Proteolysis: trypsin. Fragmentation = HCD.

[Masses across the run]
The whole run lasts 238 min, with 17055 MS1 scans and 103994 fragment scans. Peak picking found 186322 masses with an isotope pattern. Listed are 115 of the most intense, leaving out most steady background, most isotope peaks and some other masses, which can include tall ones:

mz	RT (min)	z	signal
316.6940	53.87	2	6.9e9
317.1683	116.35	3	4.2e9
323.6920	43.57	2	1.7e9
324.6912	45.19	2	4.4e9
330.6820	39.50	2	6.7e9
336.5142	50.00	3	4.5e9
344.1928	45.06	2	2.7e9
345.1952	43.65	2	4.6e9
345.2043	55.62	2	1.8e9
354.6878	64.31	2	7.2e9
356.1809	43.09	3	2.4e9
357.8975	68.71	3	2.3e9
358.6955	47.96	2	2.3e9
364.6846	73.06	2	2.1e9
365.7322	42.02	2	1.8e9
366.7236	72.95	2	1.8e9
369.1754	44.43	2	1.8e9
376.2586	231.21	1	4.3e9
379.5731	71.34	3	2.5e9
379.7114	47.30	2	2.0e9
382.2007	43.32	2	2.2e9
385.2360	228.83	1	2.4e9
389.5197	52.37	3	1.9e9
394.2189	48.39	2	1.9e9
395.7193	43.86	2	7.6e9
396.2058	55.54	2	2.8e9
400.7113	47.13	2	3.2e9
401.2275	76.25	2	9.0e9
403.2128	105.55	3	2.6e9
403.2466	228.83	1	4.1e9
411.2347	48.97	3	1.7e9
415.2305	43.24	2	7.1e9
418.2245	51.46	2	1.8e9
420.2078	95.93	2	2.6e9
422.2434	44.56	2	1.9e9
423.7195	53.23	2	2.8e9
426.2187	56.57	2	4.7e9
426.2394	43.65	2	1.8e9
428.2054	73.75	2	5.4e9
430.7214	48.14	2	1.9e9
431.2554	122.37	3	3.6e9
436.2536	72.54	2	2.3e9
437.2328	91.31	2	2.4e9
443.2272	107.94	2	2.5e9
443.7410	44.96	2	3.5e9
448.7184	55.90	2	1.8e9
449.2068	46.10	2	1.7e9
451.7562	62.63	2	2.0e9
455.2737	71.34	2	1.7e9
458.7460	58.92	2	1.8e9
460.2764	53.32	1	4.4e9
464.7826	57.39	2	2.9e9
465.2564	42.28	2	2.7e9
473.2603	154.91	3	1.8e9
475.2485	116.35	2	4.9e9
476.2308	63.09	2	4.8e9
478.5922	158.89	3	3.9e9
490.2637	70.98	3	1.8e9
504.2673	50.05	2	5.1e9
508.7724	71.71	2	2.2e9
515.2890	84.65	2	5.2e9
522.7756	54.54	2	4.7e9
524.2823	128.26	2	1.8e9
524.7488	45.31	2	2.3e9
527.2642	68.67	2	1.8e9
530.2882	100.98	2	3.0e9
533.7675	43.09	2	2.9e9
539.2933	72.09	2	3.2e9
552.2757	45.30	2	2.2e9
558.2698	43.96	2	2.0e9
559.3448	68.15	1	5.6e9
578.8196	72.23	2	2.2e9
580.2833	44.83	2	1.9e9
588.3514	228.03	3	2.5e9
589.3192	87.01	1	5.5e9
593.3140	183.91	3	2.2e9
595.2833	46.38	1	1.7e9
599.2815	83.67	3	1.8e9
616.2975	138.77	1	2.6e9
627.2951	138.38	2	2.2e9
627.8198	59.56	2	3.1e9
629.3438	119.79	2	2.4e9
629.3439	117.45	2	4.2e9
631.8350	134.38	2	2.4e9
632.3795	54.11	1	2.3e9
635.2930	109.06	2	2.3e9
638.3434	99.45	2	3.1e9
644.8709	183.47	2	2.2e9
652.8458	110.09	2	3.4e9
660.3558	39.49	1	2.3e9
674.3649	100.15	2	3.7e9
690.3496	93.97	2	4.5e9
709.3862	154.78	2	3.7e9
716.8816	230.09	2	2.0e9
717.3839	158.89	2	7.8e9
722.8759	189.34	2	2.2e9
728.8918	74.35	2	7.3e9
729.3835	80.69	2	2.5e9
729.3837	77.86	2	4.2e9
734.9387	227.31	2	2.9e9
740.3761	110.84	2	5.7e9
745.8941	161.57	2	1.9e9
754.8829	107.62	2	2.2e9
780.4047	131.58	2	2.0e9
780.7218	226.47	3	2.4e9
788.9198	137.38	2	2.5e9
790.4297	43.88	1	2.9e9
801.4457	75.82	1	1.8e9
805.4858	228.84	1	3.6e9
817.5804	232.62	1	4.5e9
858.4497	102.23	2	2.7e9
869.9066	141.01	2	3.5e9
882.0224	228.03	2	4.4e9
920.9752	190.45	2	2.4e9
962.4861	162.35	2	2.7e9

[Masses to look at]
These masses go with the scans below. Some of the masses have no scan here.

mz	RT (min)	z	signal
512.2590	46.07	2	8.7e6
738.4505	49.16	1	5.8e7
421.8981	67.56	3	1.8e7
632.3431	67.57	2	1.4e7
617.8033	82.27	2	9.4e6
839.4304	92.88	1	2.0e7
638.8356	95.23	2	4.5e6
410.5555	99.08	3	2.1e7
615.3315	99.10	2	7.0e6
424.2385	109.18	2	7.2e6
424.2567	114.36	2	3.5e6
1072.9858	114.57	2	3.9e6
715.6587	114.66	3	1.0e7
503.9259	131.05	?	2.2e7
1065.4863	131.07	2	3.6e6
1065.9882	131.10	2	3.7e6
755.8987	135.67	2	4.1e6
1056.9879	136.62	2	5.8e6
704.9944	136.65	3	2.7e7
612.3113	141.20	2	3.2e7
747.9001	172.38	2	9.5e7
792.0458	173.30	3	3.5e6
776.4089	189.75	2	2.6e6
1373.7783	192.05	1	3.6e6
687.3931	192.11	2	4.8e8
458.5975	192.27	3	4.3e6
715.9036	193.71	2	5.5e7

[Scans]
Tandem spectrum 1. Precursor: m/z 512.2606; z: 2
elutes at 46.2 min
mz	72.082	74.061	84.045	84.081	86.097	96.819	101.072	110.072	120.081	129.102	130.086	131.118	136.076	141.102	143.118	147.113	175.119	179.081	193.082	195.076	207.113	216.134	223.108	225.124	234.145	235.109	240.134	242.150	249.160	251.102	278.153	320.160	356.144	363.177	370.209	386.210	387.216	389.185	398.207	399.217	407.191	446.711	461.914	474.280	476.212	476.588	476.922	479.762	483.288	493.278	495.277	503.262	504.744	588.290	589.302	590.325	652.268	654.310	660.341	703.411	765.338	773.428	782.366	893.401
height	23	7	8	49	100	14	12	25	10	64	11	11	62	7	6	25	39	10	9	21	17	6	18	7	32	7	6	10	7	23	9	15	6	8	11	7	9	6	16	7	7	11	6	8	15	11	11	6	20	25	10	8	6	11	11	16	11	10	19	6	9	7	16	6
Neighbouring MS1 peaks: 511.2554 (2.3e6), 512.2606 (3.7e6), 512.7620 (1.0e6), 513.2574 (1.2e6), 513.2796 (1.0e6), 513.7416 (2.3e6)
Peak labels:
147.113 → y1
654.310 → y5
782.366 → y6
242.150 → b2
370.209 → b3
129.102 → y1-H2O
130.086 → y1-NH3
765.338 → y6-NH3
893.401 → y7-NH3
446.711 → y7-H2O(2+)
225.124 → b2-NH3
74.061 → immonium T
84.045 → immonium E-H2O
84.081 → immonium K-NH3
86.097 → immonium L/I
101.072 → immonium Q
136.076 → immonium Y
Suggested sequence: IQQTYNEK (90%)

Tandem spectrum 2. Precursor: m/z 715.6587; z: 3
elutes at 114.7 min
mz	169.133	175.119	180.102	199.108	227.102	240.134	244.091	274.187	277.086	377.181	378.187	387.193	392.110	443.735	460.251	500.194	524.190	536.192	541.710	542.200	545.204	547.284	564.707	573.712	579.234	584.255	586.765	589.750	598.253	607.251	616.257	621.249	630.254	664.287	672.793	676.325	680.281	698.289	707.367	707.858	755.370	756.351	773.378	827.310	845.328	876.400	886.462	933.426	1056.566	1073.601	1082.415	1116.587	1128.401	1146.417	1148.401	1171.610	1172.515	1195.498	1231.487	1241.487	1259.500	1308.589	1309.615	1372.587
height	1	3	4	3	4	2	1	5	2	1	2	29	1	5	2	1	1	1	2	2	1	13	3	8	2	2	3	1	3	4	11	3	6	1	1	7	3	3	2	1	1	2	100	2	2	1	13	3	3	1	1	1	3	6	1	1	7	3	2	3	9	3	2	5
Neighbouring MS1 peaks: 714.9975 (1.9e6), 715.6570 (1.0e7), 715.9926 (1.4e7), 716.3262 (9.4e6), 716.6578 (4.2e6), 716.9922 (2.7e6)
Peak labels:
175.119 → y1
274.187 → y2
460.251 → y4
547.284 → y5
676.325 → y6
773.378 → y7
387.193 → y7(2+)
886.462 → y8
443.735 → y8(2+)
1056.566 → y10
277.086 → b2
542.200 → b4
698.289 → b6
845.328 → b7
545.204 → b9(2+)
1146.417 → b10
573.712 → b10(2+)
1259.500 → b11
630.254 → b11(2+)
1372.587 → b12
755.370 → y7-H2O
756.351 → y7-NH3
378.187 → y7-H2O(2+)
524.190 → b4-H2O
680.281 → b6-H2O
827.310 → b7-H2O
536.192 → b9-H2O(2+)
1082.415 → b10-CH4SO
1128.401 → b10-H2O
564.707 → b10-H2O(2+)
1195.498 → b11-CH4SO
1241.487 → b11-H2O
621.249 → b11-H2O(2+)
1308.589 → b12-CH4SO
199.108 → int PE-CO
227.102 → int PE
392.110 → int M(+15.99)ED
Suggested sequence: EM(+15.99)HQGVM(+15.99)EDGLLPESGEVR (99%)

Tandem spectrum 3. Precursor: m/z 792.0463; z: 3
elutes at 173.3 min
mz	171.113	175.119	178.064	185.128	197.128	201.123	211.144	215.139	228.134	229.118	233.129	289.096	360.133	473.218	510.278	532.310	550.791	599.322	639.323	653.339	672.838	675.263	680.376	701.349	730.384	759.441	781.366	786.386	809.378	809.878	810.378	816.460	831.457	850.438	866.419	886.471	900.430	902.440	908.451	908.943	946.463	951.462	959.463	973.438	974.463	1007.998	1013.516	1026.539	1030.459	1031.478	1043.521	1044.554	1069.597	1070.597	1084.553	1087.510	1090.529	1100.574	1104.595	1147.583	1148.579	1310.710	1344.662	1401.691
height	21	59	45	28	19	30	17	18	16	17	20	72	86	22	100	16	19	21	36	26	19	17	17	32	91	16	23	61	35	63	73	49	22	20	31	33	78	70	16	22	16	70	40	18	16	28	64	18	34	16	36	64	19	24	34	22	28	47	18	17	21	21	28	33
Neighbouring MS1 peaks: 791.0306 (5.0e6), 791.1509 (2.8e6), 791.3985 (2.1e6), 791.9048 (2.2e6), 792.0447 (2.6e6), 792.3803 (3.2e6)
Peak labels:
175.119 → y1
510.278 → y4
639.323 → y5
786.386 → y6
900.430 → y7
1013.516 → y8
1084.553 → y9
1344.662 → y11
672.838 → y11(2+)
1401.691 → y12
701.349 → y12(2+)
850.438 → y15(2+)
951.462 → y17(2+)
1007.998 → y18(2+)
1043.521 → y19(2+)
289.096 → b2
360.133 → b3
473.218 → b4
973.438 → b9
1030.459 → b10
171.113 → int LG
185.128 → int AL
201.123 → int LS
228.134 → int LN
229.118 → int DL
Suggested sequence: C(+57.02)QALSDLGQGPYALNFEPTHR (99%)

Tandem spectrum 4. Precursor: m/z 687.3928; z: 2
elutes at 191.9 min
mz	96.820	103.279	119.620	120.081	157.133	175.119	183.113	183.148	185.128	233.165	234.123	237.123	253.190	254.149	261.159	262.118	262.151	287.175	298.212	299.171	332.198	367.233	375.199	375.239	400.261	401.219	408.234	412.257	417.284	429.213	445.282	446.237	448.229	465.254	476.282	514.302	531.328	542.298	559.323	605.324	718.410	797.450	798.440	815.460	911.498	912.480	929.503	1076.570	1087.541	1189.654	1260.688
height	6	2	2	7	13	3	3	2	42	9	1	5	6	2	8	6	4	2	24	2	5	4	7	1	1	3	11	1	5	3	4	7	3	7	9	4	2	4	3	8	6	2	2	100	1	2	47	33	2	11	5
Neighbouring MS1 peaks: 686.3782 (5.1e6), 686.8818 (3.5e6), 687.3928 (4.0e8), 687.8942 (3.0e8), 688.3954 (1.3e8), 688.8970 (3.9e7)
Peak labels:
175.119 → y1
262.151 → y2
375.239 → y3
476.282 → y4
605.324 → y5
718.410 → y6
815.460 → y7
408.234 → y7(2+)
929.503 → y8
465.254 → y8(2+)
1076.570 → y9
1189.654 → y10
1260.688 → y11
185.128 → b2
298.212 → b3
445.282 → b4
559.323 → b5
797.450 → y7-H2O
798.440 → y7-NH3
911.498 → y8-H2O
912.480 → y8-NH3
542.298 → b5-NH3
157.133 → a2
417.284 → a4
531.328 → a5
233.165 → int LF-CO
234.123 → int FN-CO
261.159 → int LF
262.118 → int FN
332.198 → int ALF
375.199 → int LFN
446.237 → int ALFN
120.081 → immonium F
Suggested sequence: IALFNPIETISR (99%)

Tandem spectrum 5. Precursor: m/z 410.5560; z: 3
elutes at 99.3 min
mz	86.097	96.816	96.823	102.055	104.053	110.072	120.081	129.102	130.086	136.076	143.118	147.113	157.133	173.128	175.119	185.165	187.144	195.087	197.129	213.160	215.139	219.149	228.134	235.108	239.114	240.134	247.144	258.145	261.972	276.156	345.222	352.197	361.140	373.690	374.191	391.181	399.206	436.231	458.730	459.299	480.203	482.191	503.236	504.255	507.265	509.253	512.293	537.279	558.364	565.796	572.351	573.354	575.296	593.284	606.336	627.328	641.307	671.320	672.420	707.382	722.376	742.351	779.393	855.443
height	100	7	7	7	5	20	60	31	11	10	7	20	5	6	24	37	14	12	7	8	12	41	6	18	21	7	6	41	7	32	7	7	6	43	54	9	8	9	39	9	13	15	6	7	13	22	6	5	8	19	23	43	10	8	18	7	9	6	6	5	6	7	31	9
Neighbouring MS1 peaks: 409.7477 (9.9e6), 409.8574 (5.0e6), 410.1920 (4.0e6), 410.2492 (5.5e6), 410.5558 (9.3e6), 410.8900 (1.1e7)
Peak labels:
147.113 → y1
276.156 → y2
391.181 → y3
722.376 → y6
779.393 → y7
458.730 → y8(2+)
509.253 → y9(2+)
565.796 → y10(2+)
213.160 → b2
129.102 → y1-H2O
130.086 → y1-NH3
258.145 → y2-H2O
185.165 → a2
187.144 → int LT-CO
195.087 → int HG
197.129 → int LT-H2O
215.139 → int LT
239.114 → int TH
352.197 → int LTH
86.097 → immonium L/I
102.055 → immonium E
110.072 → immonium H
120.081 → immonium F
Suggested sequence: VLTHGFALDEK (99%)

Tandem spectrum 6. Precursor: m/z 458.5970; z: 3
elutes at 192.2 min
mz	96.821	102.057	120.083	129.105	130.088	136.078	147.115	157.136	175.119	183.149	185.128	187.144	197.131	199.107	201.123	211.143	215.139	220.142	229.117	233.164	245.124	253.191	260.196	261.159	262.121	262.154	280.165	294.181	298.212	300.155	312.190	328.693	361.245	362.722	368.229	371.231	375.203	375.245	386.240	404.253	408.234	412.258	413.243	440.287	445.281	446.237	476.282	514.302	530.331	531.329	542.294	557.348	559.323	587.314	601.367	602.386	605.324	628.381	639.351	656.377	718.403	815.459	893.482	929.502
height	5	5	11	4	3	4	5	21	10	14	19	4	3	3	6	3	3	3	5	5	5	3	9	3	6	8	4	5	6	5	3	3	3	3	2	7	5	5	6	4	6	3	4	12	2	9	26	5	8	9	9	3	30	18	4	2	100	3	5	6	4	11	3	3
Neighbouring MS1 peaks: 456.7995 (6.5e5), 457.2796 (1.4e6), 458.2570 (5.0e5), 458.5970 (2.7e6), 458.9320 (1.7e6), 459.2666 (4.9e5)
The same neutral mass as scan 4, in a different charge state and at about the same time. Shared peaks include that scan's y1, y2, y4, y5, y6, y7, y7(2+) and y8.
Peak labels:
175.119 → y1
262.154 → y2
476.282 → y4
605.324 → y5
718.403 → y6
815.459 → y7
408.234 → y7(2+)
929.502 → y8
185.128 → b2
298.212 → b3
445.281 → b4
559.323 → b5
656.377 → b6
245.124 → y2-NH3
587.314 → y5-H2O
542.294 → b5-NH3
639.351 → b6-NH3
157.136 → a2
531.329 → a5
628.381 → a6
183.149 → int PI-CO
187.144 → int TI-CO
201.123 → int IS
211.143 → int PI
215.139 → int TI
233.164 → int LF-CO
261.159 → int LF
375.203 → int LFN
446.237 → int ALFN
120.083 → immonium F
Suggested sequence: IALFNPIETISR (99%)

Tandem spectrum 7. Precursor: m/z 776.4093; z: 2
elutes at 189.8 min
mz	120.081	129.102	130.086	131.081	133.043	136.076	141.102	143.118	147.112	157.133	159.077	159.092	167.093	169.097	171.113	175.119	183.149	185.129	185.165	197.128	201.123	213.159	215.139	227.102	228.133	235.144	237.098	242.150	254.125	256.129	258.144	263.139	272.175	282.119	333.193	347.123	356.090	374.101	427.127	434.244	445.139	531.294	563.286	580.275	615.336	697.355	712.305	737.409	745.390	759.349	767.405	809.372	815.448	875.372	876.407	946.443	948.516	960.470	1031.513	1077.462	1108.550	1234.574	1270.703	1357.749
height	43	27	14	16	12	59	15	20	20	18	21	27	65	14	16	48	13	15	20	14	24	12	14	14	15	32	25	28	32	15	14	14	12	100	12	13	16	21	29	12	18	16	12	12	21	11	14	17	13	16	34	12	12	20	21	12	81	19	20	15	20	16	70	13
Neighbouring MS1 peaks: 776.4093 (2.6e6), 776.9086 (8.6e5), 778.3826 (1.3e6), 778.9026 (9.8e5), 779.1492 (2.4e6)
Peak labels:
147.112 → y1
333.193 → y2
434.244 → y3
563.286 → y4
1270.703 → y11
1357.749 → y12
282.119 → b2
129.102 → y1-H2O
130.086 → y1-NH3
167.093 → a1
254.125 → a2
767.405 → precursor-H2O(2+)
159.092 → immonium W
Suggested sequence: (+57.02)-HSPELAIALETWK (60%); H(+57.02)SPELAIALETWK (30%)
The fragments leave the site open.

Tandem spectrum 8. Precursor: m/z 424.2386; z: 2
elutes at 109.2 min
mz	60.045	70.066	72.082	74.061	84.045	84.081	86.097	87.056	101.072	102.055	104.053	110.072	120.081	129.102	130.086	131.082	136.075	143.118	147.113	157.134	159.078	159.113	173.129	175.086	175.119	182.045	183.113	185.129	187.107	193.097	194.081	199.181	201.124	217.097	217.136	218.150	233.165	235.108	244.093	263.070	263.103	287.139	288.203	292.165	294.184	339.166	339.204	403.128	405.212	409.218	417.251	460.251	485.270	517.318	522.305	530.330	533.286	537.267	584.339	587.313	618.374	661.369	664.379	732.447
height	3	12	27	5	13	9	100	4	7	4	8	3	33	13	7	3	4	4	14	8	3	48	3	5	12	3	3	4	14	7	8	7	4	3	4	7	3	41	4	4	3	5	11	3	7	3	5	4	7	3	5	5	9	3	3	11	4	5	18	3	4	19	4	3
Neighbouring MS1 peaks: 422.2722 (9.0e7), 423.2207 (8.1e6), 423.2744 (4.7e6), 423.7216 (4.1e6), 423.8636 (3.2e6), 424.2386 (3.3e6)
Peak labels:
175.119 → y1
288.203 → y2
530.330 → y4
661.369 → y5
187.107 → b2
60.045 → a1
159.113 → a2
72.082 → immonium V
84.045 → immonium E-H2O
86.097 → immonium L/I
102.055 → immonium E
104.053 → immonium M
Suggested sequence: SVMLEIR (99%)

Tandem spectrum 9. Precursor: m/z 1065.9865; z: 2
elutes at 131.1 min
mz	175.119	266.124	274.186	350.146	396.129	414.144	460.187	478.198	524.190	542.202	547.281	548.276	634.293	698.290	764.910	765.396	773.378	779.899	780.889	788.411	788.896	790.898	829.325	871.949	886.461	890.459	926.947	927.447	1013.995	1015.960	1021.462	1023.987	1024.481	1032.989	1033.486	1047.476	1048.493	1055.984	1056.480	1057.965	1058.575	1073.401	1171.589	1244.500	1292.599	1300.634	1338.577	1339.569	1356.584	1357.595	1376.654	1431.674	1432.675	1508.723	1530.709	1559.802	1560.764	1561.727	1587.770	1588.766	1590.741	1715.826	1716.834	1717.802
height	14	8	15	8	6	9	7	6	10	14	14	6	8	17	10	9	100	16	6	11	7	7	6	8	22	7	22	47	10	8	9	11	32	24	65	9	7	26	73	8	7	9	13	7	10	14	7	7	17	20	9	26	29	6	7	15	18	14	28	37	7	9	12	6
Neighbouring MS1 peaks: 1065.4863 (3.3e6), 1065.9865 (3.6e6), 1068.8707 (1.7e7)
Peak labels:
175.119 → y1
274.186 → y2
547.281 → y5
773.378 → y7
886.461 → y8
1171.589 → y11
1300.634 → y12
1431.674 → y13
1587.770 → y15
1715.826 → y16
926.947 → y17(2+)
414.144 → b3
542.202 → b4
698.290 → b6
829.325 → b7
1073.401 → b9
1356.584 → b12
350.146 → b3-CH4SO
396.129 → b3-H2O
524.190 → b4-H2O
634.293 → b6-CH4SO
1292.599 → b12-CH4SO
1338.577 → b12-H2O
1339.569 → b12-NH3
1032.989 → precursor-CH4SO(2+)
1055.984 → precursor-H2O(2+)
1056.480 → precursor-NH3(2+)
266.124 → int HQ
927.447 → y17(2+) 13C
1033.486 → precursor-CH4SO(2+) 13C
1357.595 → b12 13C
1432.675 → y13 13C
1588.766 → y15 13C
1716.834 → y16 13C
Suggested sequence: EM(+15.99)HQGVMEDGLLPESGEVR isolated at M+2 (99%)

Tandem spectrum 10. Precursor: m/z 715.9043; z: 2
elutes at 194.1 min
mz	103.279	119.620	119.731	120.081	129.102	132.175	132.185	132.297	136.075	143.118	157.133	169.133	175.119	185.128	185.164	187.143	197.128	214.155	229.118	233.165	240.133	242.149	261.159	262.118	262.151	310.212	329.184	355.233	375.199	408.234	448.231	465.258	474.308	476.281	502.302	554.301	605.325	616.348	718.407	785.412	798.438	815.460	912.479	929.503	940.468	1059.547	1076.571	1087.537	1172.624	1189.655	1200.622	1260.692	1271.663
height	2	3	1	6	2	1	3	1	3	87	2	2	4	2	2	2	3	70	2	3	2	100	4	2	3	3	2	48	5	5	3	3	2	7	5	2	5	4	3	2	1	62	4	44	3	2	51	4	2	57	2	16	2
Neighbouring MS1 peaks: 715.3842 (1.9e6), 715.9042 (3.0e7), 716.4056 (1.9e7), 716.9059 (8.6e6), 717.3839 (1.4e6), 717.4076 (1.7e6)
Relative to scan 4, this peptide measures about 57.02 Da heavier. Recurring here: that scan's y6, y7, y7(2+), y8, y8(2+), y9, y10 and y11. Shifted by that mass: scan 4's b2 to 242.149, b3 to 355.233, b4 to 502.302, b5 to 616.348.
Peak labels:
175.119 → y1
262.151 → y2
476.281 → y4
605.325 → y5
718.407 → y6
815.460 → y7
408.234 → y7(2+)
929.503 → y8
465.258 → y8(2+)
1076.571 → y9
1189.655 → y10
1260.692 → y11
242.149 → b2
355.233 → b3
502.302 → b4
616.348 → b5
798.438 → y7-NH3
912.479 → y8-NH3
1059.547 → y9-NH3
1172.624 → y10-NH3
143.118 → a1
214.155 → a2
474.308 → a4
157.133 → int AL-CO
185.128 → int AL
233.165 → int LF-CO
261.159 → int LF
262.118 → int FN
375.199 → int LFN
120.081 → immonium F
Suggested sequence: (+57.02)-IALFNPIETISR (85%)

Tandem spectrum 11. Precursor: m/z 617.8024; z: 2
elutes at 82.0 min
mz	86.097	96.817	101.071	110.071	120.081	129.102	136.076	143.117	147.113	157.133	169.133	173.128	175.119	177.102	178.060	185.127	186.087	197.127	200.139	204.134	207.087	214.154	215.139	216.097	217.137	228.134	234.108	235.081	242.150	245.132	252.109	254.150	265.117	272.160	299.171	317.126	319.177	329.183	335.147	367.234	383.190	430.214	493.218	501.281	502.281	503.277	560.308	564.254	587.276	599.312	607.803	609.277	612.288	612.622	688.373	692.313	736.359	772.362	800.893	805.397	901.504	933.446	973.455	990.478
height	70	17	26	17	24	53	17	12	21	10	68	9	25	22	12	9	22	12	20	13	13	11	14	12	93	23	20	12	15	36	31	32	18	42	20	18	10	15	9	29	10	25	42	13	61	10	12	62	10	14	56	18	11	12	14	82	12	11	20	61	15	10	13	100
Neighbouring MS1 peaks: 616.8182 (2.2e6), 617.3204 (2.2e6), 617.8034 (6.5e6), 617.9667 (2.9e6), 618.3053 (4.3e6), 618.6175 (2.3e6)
Peak labels:
175.119 → y1
335.147 → y2
493.218 → y4
564.254 → y5
692.313 → y6
805.397 → y7
990.478 → y9
245.132 → b2
430.214 → b4
973.455 → y9-NH3
217.137 → a2
299.171 → int GQL
317.126 → int MGQ
86.097 → immonium L/I
101.071 → immonium Q
Suggested sequence: LMGQLQAGTC(+57.02)R (99%)

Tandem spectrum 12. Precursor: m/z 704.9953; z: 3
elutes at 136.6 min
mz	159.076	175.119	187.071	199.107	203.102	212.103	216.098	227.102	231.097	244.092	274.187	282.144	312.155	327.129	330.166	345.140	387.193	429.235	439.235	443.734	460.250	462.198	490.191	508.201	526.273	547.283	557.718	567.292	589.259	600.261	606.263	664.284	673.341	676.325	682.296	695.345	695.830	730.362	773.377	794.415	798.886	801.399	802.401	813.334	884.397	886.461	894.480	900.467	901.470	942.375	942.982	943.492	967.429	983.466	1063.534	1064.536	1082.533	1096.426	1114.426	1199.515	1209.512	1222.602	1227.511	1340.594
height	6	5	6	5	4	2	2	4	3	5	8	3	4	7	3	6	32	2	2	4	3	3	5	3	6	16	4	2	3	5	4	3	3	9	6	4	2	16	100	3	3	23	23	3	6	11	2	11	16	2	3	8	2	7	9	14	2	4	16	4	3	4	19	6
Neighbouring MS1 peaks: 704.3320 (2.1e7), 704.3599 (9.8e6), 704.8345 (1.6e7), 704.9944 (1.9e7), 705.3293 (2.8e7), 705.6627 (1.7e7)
Compared with scan 2, the neutral mass is about 31.99 Da lighter. Shared peaks include scan 2's y2, y4, y5, y6, y7, y7(2+), y8 and y8(2+). Moved by the same mass, divided by the ion's charge: that scan's b7 to 813.334, b10 to 1114.426, b10(2+) to 557.718, b11 to 1227.511, b12 to 1340.594.
Peak labels:
175.119 → y1
274.187 → y2
460.250 → y4
547.283 → y5
676.325 → y6
773.377 → y7
387.193 → y7(2+)
886.461 → y8
443.734 → y8(2+)
682.296 → b6
813.334 → b7
942.375 → b8
1114.426 → b10
557.718 → b10(2+)
1227.511 → b11
1340.594 → b12
983.466 → y18-H2O(2+)
508.201 → b4-H2O
664.284 → b6-H2O
1096.426 → b10-H2O
1199.515 → a11
159.076 → int GE-CO
187.071 → int GE
199.107 → int PE-CO
227.102 → int PE
Suggested sequence: EMHQGVMEDGLLPESGEVR (99%)

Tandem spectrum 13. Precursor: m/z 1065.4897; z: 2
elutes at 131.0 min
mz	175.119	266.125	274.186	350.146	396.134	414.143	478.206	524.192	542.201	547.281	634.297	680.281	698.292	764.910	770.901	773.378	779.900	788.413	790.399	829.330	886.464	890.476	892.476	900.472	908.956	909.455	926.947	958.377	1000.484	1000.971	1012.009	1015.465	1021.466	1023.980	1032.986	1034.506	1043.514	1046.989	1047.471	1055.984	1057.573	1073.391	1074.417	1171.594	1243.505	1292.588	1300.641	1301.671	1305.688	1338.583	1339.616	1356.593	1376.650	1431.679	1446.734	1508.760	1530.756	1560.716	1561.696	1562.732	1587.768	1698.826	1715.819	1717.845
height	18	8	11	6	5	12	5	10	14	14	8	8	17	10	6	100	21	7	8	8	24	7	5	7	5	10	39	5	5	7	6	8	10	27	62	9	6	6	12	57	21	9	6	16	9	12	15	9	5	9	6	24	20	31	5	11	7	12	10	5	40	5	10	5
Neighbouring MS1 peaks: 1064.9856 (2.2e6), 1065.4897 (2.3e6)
Peak labels:
175.119 → y1
274.186 → y2
547.281 → y5
773.378 → y7
886.464 → y8
1171.594 → y11
1300.641 → y12
1431.679 → y13
1530.756 → y14
1587.768 → y15
1715.819 → y16
926.947 → y17(2+)
414.143 → b3
542.201 → b4
698.292 → b6
829.330 → b7
958.377 → b8
1073.391 → b9
1243.505 → b11
1356.593 → b12
350.146 → b3-CH4SO
396.134 → b3-H2O
478.206 → b4-CH4SO
524.192 → b4-H2O
634.297 → b6-CH4SO
680.281 → b6-H2O
1292.588 → b12-CH4SO
1338.583 → b12-H2O
1032.986 → precursor-CH4SO(2+)
1055.984 → precursor-H2O(2+)
266.125 → int HQ
Suggested sequence: EM(+15.99)HQGVMEDGLLPESGEVR isolated at M+1 (99%)

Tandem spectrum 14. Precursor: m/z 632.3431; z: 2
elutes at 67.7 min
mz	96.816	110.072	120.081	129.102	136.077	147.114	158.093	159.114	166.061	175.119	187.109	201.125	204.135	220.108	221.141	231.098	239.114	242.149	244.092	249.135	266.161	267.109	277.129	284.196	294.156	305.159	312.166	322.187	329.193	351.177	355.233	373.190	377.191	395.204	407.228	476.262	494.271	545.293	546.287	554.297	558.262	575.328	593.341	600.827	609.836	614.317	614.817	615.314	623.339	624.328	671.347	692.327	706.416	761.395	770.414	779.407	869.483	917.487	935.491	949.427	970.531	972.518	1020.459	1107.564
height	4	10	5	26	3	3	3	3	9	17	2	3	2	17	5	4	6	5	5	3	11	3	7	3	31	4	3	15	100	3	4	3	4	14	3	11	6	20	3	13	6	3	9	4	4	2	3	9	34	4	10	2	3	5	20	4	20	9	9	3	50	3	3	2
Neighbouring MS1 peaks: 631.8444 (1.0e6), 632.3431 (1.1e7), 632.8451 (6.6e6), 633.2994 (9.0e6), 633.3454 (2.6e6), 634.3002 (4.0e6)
Peak labels:
175.119 → y1
329.193 → y3
558.262 → y5
671.347 → y6
770.414 → y7
869.483 → y8
970.531 → y9
554.297 → y10(2+)
294.156 → b2
395.204 → b3
494.271 → b4
593.341 → b5
935.491 → b8
545.293 → b10(2+)
158.093 → y1-NH3
312.166 → y3-NH3
377.191 → b3-H2O
476.262 → b4-H2O
575.328 → b5-H2O
917.487 → b8-H2O
129.102 → a1
266.161 → a2
623.339 → precursor-H2O(2+)
201.125 → int TV
239.114 → int HT
110.072 → immonium H
Suggested sequence: (+57.02)-VHTVVINDPGR (85%)

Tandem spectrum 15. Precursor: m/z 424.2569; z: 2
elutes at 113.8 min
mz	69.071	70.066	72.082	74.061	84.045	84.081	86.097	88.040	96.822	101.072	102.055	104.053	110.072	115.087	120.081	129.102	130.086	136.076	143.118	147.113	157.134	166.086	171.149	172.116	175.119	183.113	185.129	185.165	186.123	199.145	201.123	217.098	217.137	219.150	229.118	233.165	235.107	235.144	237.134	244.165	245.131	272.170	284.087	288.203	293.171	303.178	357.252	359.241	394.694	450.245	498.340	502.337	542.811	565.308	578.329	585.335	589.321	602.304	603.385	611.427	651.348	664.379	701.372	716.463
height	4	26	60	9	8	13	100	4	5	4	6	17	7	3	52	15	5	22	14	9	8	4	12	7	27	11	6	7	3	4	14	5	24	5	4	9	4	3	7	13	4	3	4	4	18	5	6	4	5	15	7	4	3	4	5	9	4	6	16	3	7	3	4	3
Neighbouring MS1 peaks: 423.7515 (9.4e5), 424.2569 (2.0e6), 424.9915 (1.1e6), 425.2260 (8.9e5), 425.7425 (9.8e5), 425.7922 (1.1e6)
Peak labels:
175.119 → y1
288.203 → y2
502.337 → y4
603.385 → y5
716.463 → y6
245.131 → b2
217.137 → a2
74.061 → immonium T
86.097 → immonium L/I
104.053 → immonium M
Suggested sequence: MLTTLIR (98%)

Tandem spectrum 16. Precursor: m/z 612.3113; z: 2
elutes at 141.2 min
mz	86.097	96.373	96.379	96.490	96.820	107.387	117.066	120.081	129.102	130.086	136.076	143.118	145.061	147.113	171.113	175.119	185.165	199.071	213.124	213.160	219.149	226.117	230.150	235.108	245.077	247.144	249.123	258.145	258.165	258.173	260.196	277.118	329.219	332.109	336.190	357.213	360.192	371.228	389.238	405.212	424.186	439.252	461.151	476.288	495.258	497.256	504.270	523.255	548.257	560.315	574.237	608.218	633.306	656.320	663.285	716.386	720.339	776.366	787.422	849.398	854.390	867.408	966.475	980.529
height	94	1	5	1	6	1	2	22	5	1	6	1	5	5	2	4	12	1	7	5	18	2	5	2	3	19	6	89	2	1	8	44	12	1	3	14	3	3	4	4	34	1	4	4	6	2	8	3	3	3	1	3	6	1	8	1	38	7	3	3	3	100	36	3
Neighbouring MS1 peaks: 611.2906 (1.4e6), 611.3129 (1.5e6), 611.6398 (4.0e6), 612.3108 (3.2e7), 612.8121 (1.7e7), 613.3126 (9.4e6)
Peak labels:
147.113 → y1
260.196 → y2
389.238 → y3
504.270 → y4
633.306 → y5
720.339 → y6
867.408 → y7
966.475 → y8
145.061 → b2
258.145 → b3
357.213 → b4
129.102 → y1-H2O
130.086 → y1-NH3
371.228 → y3-H2O
849.398 → y7-H2O
117.066 → a2
230.150 → a3
329.219 → a4
143.118 → int GL-CO
171.113 → int GL
185.165 → int LV-CO
213.160 → int LV
219.149 → int VF-CO
235.108 → int FS
245.077 → int ED
247.144 → int VF
332.109 → int SED
461.151 → int SEDE
86.097 → immonium L/I
120.081 → immonium F
Suggested sequence: SGLVFSEDELK (99%)

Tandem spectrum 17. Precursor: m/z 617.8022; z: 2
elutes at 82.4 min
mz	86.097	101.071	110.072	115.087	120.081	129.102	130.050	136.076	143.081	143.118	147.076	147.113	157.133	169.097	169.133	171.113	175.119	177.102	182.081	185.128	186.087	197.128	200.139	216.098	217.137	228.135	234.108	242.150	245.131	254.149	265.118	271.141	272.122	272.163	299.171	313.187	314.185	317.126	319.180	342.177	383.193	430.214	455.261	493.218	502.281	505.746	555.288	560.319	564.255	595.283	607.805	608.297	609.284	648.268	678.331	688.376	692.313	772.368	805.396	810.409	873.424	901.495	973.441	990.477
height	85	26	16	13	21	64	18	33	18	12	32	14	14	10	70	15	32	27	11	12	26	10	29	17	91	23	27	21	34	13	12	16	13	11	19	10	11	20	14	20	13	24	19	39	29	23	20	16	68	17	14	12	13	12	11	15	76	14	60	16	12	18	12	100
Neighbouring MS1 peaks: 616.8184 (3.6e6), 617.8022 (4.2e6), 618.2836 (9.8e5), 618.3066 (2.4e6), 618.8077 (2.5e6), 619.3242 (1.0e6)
Same precursor as scan 11 and at about the same time. Shared peaks include scan 11's b2, b4, y1, y4, y5, y6, y7 and y9.
Peak labels:
175.119 → y1
493.218 → y4
564.255 → y5
692.313 → y6
805.396 → y7
990.477 → y9
245.131 → b2
430.214 → b4
973.441 → y9-NH3
217.137 → a2
299.171 → int GQL
313.187 → int LQA
317.126 → int MGQ
86.097 → immonium L/I
101.071 → immonium Q
Suggested sequence: LMGQLQAGTC(+57.02)R (99%)

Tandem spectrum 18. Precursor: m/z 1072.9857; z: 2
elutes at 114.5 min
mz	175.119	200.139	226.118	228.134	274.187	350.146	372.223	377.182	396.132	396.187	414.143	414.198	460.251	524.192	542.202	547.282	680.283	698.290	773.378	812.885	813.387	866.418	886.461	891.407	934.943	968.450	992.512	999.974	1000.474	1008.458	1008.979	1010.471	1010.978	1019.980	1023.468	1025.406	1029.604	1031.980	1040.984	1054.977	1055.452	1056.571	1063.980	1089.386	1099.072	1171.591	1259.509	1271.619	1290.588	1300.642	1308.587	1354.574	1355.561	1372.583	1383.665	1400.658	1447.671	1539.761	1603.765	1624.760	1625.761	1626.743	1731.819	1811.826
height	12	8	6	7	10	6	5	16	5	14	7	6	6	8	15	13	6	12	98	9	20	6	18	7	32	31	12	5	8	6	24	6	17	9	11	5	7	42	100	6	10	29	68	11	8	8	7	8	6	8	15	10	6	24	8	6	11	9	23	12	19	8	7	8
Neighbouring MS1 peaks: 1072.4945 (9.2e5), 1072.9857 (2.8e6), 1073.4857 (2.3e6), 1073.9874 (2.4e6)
The same neutral mass as scan 2, in a different charge state and at about the same time. Shared peaks include scan 2's b12, y1, y2, y4, y5, y7, y8 and y10.
Peak labels:
175.119 → y1
274.187 → y2
460.251 → y4
547.282 → y5
773.378 → y7
886.461 → y8
1056.571 → y10
1171.591 → y11
1300.642 → y12
1447.671 → y13
1603.765 → y15
1731.819 → y16
866.418 → y16(2+)
934.943 → y17(2+)
1008.458 → y18(2+)
414.143 → b3
542.202 → b4
698.290 → b6
1089.386 → b9
1259.509 → b11
1372.583 → b12
1383.665 → y13-CH4SO
1539.761 → y15-CH4SO
350.146 → b3-CH4SO
396.132 → b3-H2O
524.192 → b4-H2O
680.283 → b6-H2O
1308.587 → b12-CH4SO
1354.574 → b12-H2O
1355.561 → b12-NH3
1040.984 → precursor-CH4SO(2+)
1063.980 → precursor-H2O(2+)
Suggested sequence: EM(+15.99)HQGVM(+15.99)EDGLLPESGEVR (99%)

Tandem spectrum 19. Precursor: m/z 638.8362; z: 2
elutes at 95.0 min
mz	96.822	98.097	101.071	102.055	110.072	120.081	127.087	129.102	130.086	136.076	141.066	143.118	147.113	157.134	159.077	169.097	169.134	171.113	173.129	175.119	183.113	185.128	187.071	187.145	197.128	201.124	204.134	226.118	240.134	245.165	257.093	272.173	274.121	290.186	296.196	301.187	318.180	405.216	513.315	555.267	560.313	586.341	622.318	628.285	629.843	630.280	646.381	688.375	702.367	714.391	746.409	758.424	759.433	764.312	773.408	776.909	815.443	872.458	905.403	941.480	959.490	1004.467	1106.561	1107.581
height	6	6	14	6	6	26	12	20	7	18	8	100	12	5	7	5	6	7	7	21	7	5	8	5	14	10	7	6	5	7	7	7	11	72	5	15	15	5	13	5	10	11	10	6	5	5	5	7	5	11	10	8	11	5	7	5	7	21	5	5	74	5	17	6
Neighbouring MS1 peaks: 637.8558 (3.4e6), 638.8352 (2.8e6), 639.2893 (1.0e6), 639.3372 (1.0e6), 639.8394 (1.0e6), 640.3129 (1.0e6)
Peak labels:
175.119 → y1
513.315 → y5
714.391 → y7
815.443 → y8
872.458 → y9
959.490 → y10
1106.561 → y11
171.113 → b1
318.180 → b2
405.216 → b3
941.480 → y10-H2O
143.118 → a1
290.186 → a2
141.066 → int GT-H2O
157.134 → int LA-CO
159.077 → int GT
185.128 → int LA
120.081 → immonium F
Suggested sequence: (+57.02)-LFSGTSNPGLAR (80%)

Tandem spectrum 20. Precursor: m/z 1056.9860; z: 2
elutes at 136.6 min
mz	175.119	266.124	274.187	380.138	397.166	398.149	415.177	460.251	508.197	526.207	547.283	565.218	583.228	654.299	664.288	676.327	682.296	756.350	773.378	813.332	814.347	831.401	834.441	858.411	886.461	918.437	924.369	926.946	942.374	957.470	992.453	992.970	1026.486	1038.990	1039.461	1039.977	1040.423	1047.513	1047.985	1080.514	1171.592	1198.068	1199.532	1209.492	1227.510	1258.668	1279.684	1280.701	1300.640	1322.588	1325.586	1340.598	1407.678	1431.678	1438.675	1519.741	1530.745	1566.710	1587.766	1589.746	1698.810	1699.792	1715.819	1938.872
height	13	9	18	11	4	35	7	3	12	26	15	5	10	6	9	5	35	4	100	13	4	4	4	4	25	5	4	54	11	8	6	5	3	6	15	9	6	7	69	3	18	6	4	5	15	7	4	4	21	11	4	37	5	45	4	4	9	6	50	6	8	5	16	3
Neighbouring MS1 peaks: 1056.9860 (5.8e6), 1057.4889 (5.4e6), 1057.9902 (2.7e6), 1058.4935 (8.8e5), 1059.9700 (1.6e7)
Same neutral mass as scan 12, in a different charge state and at about the same time. The peaks in common include that scan's b12, y1, y2, y4, y5, y6, y7 and y8.
Peak labels:
175.119 → y1
274.187 → y2
460.251 → y4
547.283 → y5
676.327 → y6
773.378 → y7
886.461 → y8
1171.592 → y11
1300.640 → y12
1431.678 → y13
1530.745 → y14
1587.766 → y15
1715.819 → y16
858.411 → y16(2+)
926.946 → y17(2+)
398.149 → b3
526.207 → b4
583.228 → b5
682.296 → b6
813.332 → b7
942.374 → b8
1227.510 → b11
1340.598 → b12
756.350 → y7-NH3
1698.810 → y16-NH3
918.437 → y17-NH3(2+)
380.138 → b3-H2O
508.197 → b4-H2O
565.218 → b5-H2O
664.288 → b6-H2O
924.369 → b8-H2O
1209.492 → b11-H2O
1322.588 → b12-H2O
654.299 → a6
1047.985 → precursor-H2O(2+)
266.124 → int HQ
397.166 → int MHQ
Suggested sequence: EMHQGVMEDGLLPESGEVR (99%)

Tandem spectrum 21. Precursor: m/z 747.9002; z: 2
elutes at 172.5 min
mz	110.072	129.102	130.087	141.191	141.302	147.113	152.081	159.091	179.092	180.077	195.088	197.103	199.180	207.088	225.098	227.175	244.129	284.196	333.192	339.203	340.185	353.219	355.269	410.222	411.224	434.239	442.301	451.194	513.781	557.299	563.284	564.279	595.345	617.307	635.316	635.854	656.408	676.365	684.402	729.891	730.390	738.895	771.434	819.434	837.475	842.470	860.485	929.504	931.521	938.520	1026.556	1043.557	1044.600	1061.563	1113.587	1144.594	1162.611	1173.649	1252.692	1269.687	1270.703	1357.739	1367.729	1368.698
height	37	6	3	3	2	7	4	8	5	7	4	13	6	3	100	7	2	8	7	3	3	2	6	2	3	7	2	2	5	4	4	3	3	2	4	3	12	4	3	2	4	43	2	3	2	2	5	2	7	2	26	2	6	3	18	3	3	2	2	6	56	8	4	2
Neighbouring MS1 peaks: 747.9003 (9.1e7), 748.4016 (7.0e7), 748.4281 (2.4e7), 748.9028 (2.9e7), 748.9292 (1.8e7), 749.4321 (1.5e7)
Peak labels:
147.113 → y1
333.192 → y2
434.239 → y3
563.284 → y4
676.365 → y5
860.485 → y7
931.521 → y8
1044.600 → y9
1173.649 → y10
1270.703 → y11
635.854 → y11(2+)
1357.739 → y12
225.098 → b2
451.194 → b4
564.279 → b5
635.316 → b6
819.434 → b8
410.222 → b8(2+)
1061.563 → b10
1162.611 → b11
129.102 → y1-H2O
130.087 → y1-NH3
842.470 → y7-H2O
1252.692 → y11-H2O
207.088 → b2-H2O
617.307 → b6-H2O
730.390 → b7-H2O
1043.557 → b10-H2O
1144.594 → b11-H2O
197.103 → a2
738.895 → precursor-H2O(2+)
340.185 → int PEL
411.224 → int PELA
595.345 → int PELAIA
110.072 → immonium H
159.091 → immonium W
Suggested sequence: HSPELAIALETWK (99%)

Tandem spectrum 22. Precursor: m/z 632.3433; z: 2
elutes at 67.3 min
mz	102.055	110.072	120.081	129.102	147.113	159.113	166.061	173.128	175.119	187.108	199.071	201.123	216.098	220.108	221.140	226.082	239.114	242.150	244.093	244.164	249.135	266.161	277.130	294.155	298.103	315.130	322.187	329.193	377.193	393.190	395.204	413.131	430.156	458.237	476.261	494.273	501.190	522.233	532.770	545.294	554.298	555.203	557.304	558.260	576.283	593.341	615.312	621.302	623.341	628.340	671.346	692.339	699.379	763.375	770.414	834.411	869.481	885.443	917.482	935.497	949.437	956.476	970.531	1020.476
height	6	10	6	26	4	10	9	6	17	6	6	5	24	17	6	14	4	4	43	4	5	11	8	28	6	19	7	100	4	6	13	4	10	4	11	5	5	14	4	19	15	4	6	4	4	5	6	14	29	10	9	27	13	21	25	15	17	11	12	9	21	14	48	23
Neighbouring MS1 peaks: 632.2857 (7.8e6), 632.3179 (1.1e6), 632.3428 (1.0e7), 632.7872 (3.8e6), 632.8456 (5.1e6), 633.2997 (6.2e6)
The same precursor as scan 14 and at about the same time. Shared peaks include scan 14's y1, y3, y5, y6, y7, y8, y9 and y10(2+).
Peak labels:
175.119 → y1
329.193 → y3
558.260 → y5
671.346 → y6
770.414 → y7
869.481 → y8
970.531 → y9
554.298 → y10(2+)
294.155 → b2
395.204 → b3
494.273 → b4
593.341 → b5
935.497 → b8
377.193 → b3-H2O
476.261 → b4-H2O
917.482 → b8-H2O
129.102 → a1
266.161 → a2
623.341 → precursor-H2O(2+)
173.128 → int TV-CO
201.123 → int TV
239.114 → int HT
110.072 → immonium H
Suggested sequence: (+57.02)-VHTVVINDPGR (80%)

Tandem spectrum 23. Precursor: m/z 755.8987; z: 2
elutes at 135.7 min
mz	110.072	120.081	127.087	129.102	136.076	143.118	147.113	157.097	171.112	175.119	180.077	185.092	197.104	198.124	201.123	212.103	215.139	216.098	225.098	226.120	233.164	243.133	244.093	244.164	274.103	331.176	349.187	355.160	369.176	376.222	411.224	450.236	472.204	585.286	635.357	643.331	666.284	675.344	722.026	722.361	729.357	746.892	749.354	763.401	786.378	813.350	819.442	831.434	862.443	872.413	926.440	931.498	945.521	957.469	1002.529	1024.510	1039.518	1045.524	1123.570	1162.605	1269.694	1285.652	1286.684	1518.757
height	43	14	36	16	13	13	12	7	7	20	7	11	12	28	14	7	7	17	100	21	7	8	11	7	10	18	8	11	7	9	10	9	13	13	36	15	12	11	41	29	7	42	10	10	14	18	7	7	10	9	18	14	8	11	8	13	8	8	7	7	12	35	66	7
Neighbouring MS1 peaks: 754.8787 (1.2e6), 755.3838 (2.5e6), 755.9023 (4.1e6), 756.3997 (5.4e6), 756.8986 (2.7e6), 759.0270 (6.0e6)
Compared with scan 21, this peptide measures about 16.00 Da heavier. The peaks in common include that scan's b2, b8, b11 and y1. Shifted by that mass: that scan's y2 to 349.187, y3 to 450.236, y11 to 1286.684.
Peak labels:
147.113 → y1
349.187 → y2
450.236 → y3
763.401 → y6
1286.684 → y11
225.098 → b2
819.442 → b8
1162.605 → b11
129.102 → y1-H2O
331.176 → y2-H2O
675.344 → y5-NH3
1269.694 → y11-NH3
197.104 → a2
746.892 → precursor-H2O(2+)
411.224 → int PELA
110.072 → immonium H
Suggested sequence: HSPELAIALETW(+15.99)K (90%)

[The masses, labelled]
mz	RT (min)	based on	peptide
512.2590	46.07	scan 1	IQQTYNEK
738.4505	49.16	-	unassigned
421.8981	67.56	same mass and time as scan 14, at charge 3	(+57.02)-VHTVVINDPGR
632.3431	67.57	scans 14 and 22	(+57.02)-VHTVVINDPGR
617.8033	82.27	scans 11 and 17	LMGQLQAGTC(+57.02)R
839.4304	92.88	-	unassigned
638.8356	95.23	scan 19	(+57.02)-LFSGTSNPGLAR (uncertain)
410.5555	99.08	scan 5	VLTHGFALDEK
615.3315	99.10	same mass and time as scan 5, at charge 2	VLTHGFALDEK
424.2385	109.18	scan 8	SVMLEIR
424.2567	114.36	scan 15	MLTTLIR
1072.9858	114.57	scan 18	EM(+15.99)HQGVM(+15.99)EDGLLPESGEVR
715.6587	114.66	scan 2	EM(+15.99)HQGVM(+15.99)EDGLLPESGEVR
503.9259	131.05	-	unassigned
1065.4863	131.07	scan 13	EM(+15.99)HQGVMEDGLLPESGEVR isolated at M+1
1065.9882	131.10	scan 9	EM(+15.99)HQGVMEDGLLPESGEVR isolated at M+2
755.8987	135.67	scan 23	HSPELAIALETW(+15.99)K
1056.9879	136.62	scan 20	EMHQGVMEDGLLPESGEVR
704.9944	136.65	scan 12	EMHQGVMEDGLLPESGEVR
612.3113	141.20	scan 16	SGLVFSEDELK
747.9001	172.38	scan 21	HSPELAIALETWK
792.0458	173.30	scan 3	C(+57.02)QALSDLGQGPYALNFEPTHR
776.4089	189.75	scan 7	(+57.02)-HSPELAIALETWK (site uncertain)
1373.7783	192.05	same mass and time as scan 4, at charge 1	IALFNPIETISR
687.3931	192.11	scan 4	IALFNPIETISR
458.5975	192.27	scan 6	IALFNPIETISR
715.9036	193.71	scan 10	(+57.02)-IALFNPIETISR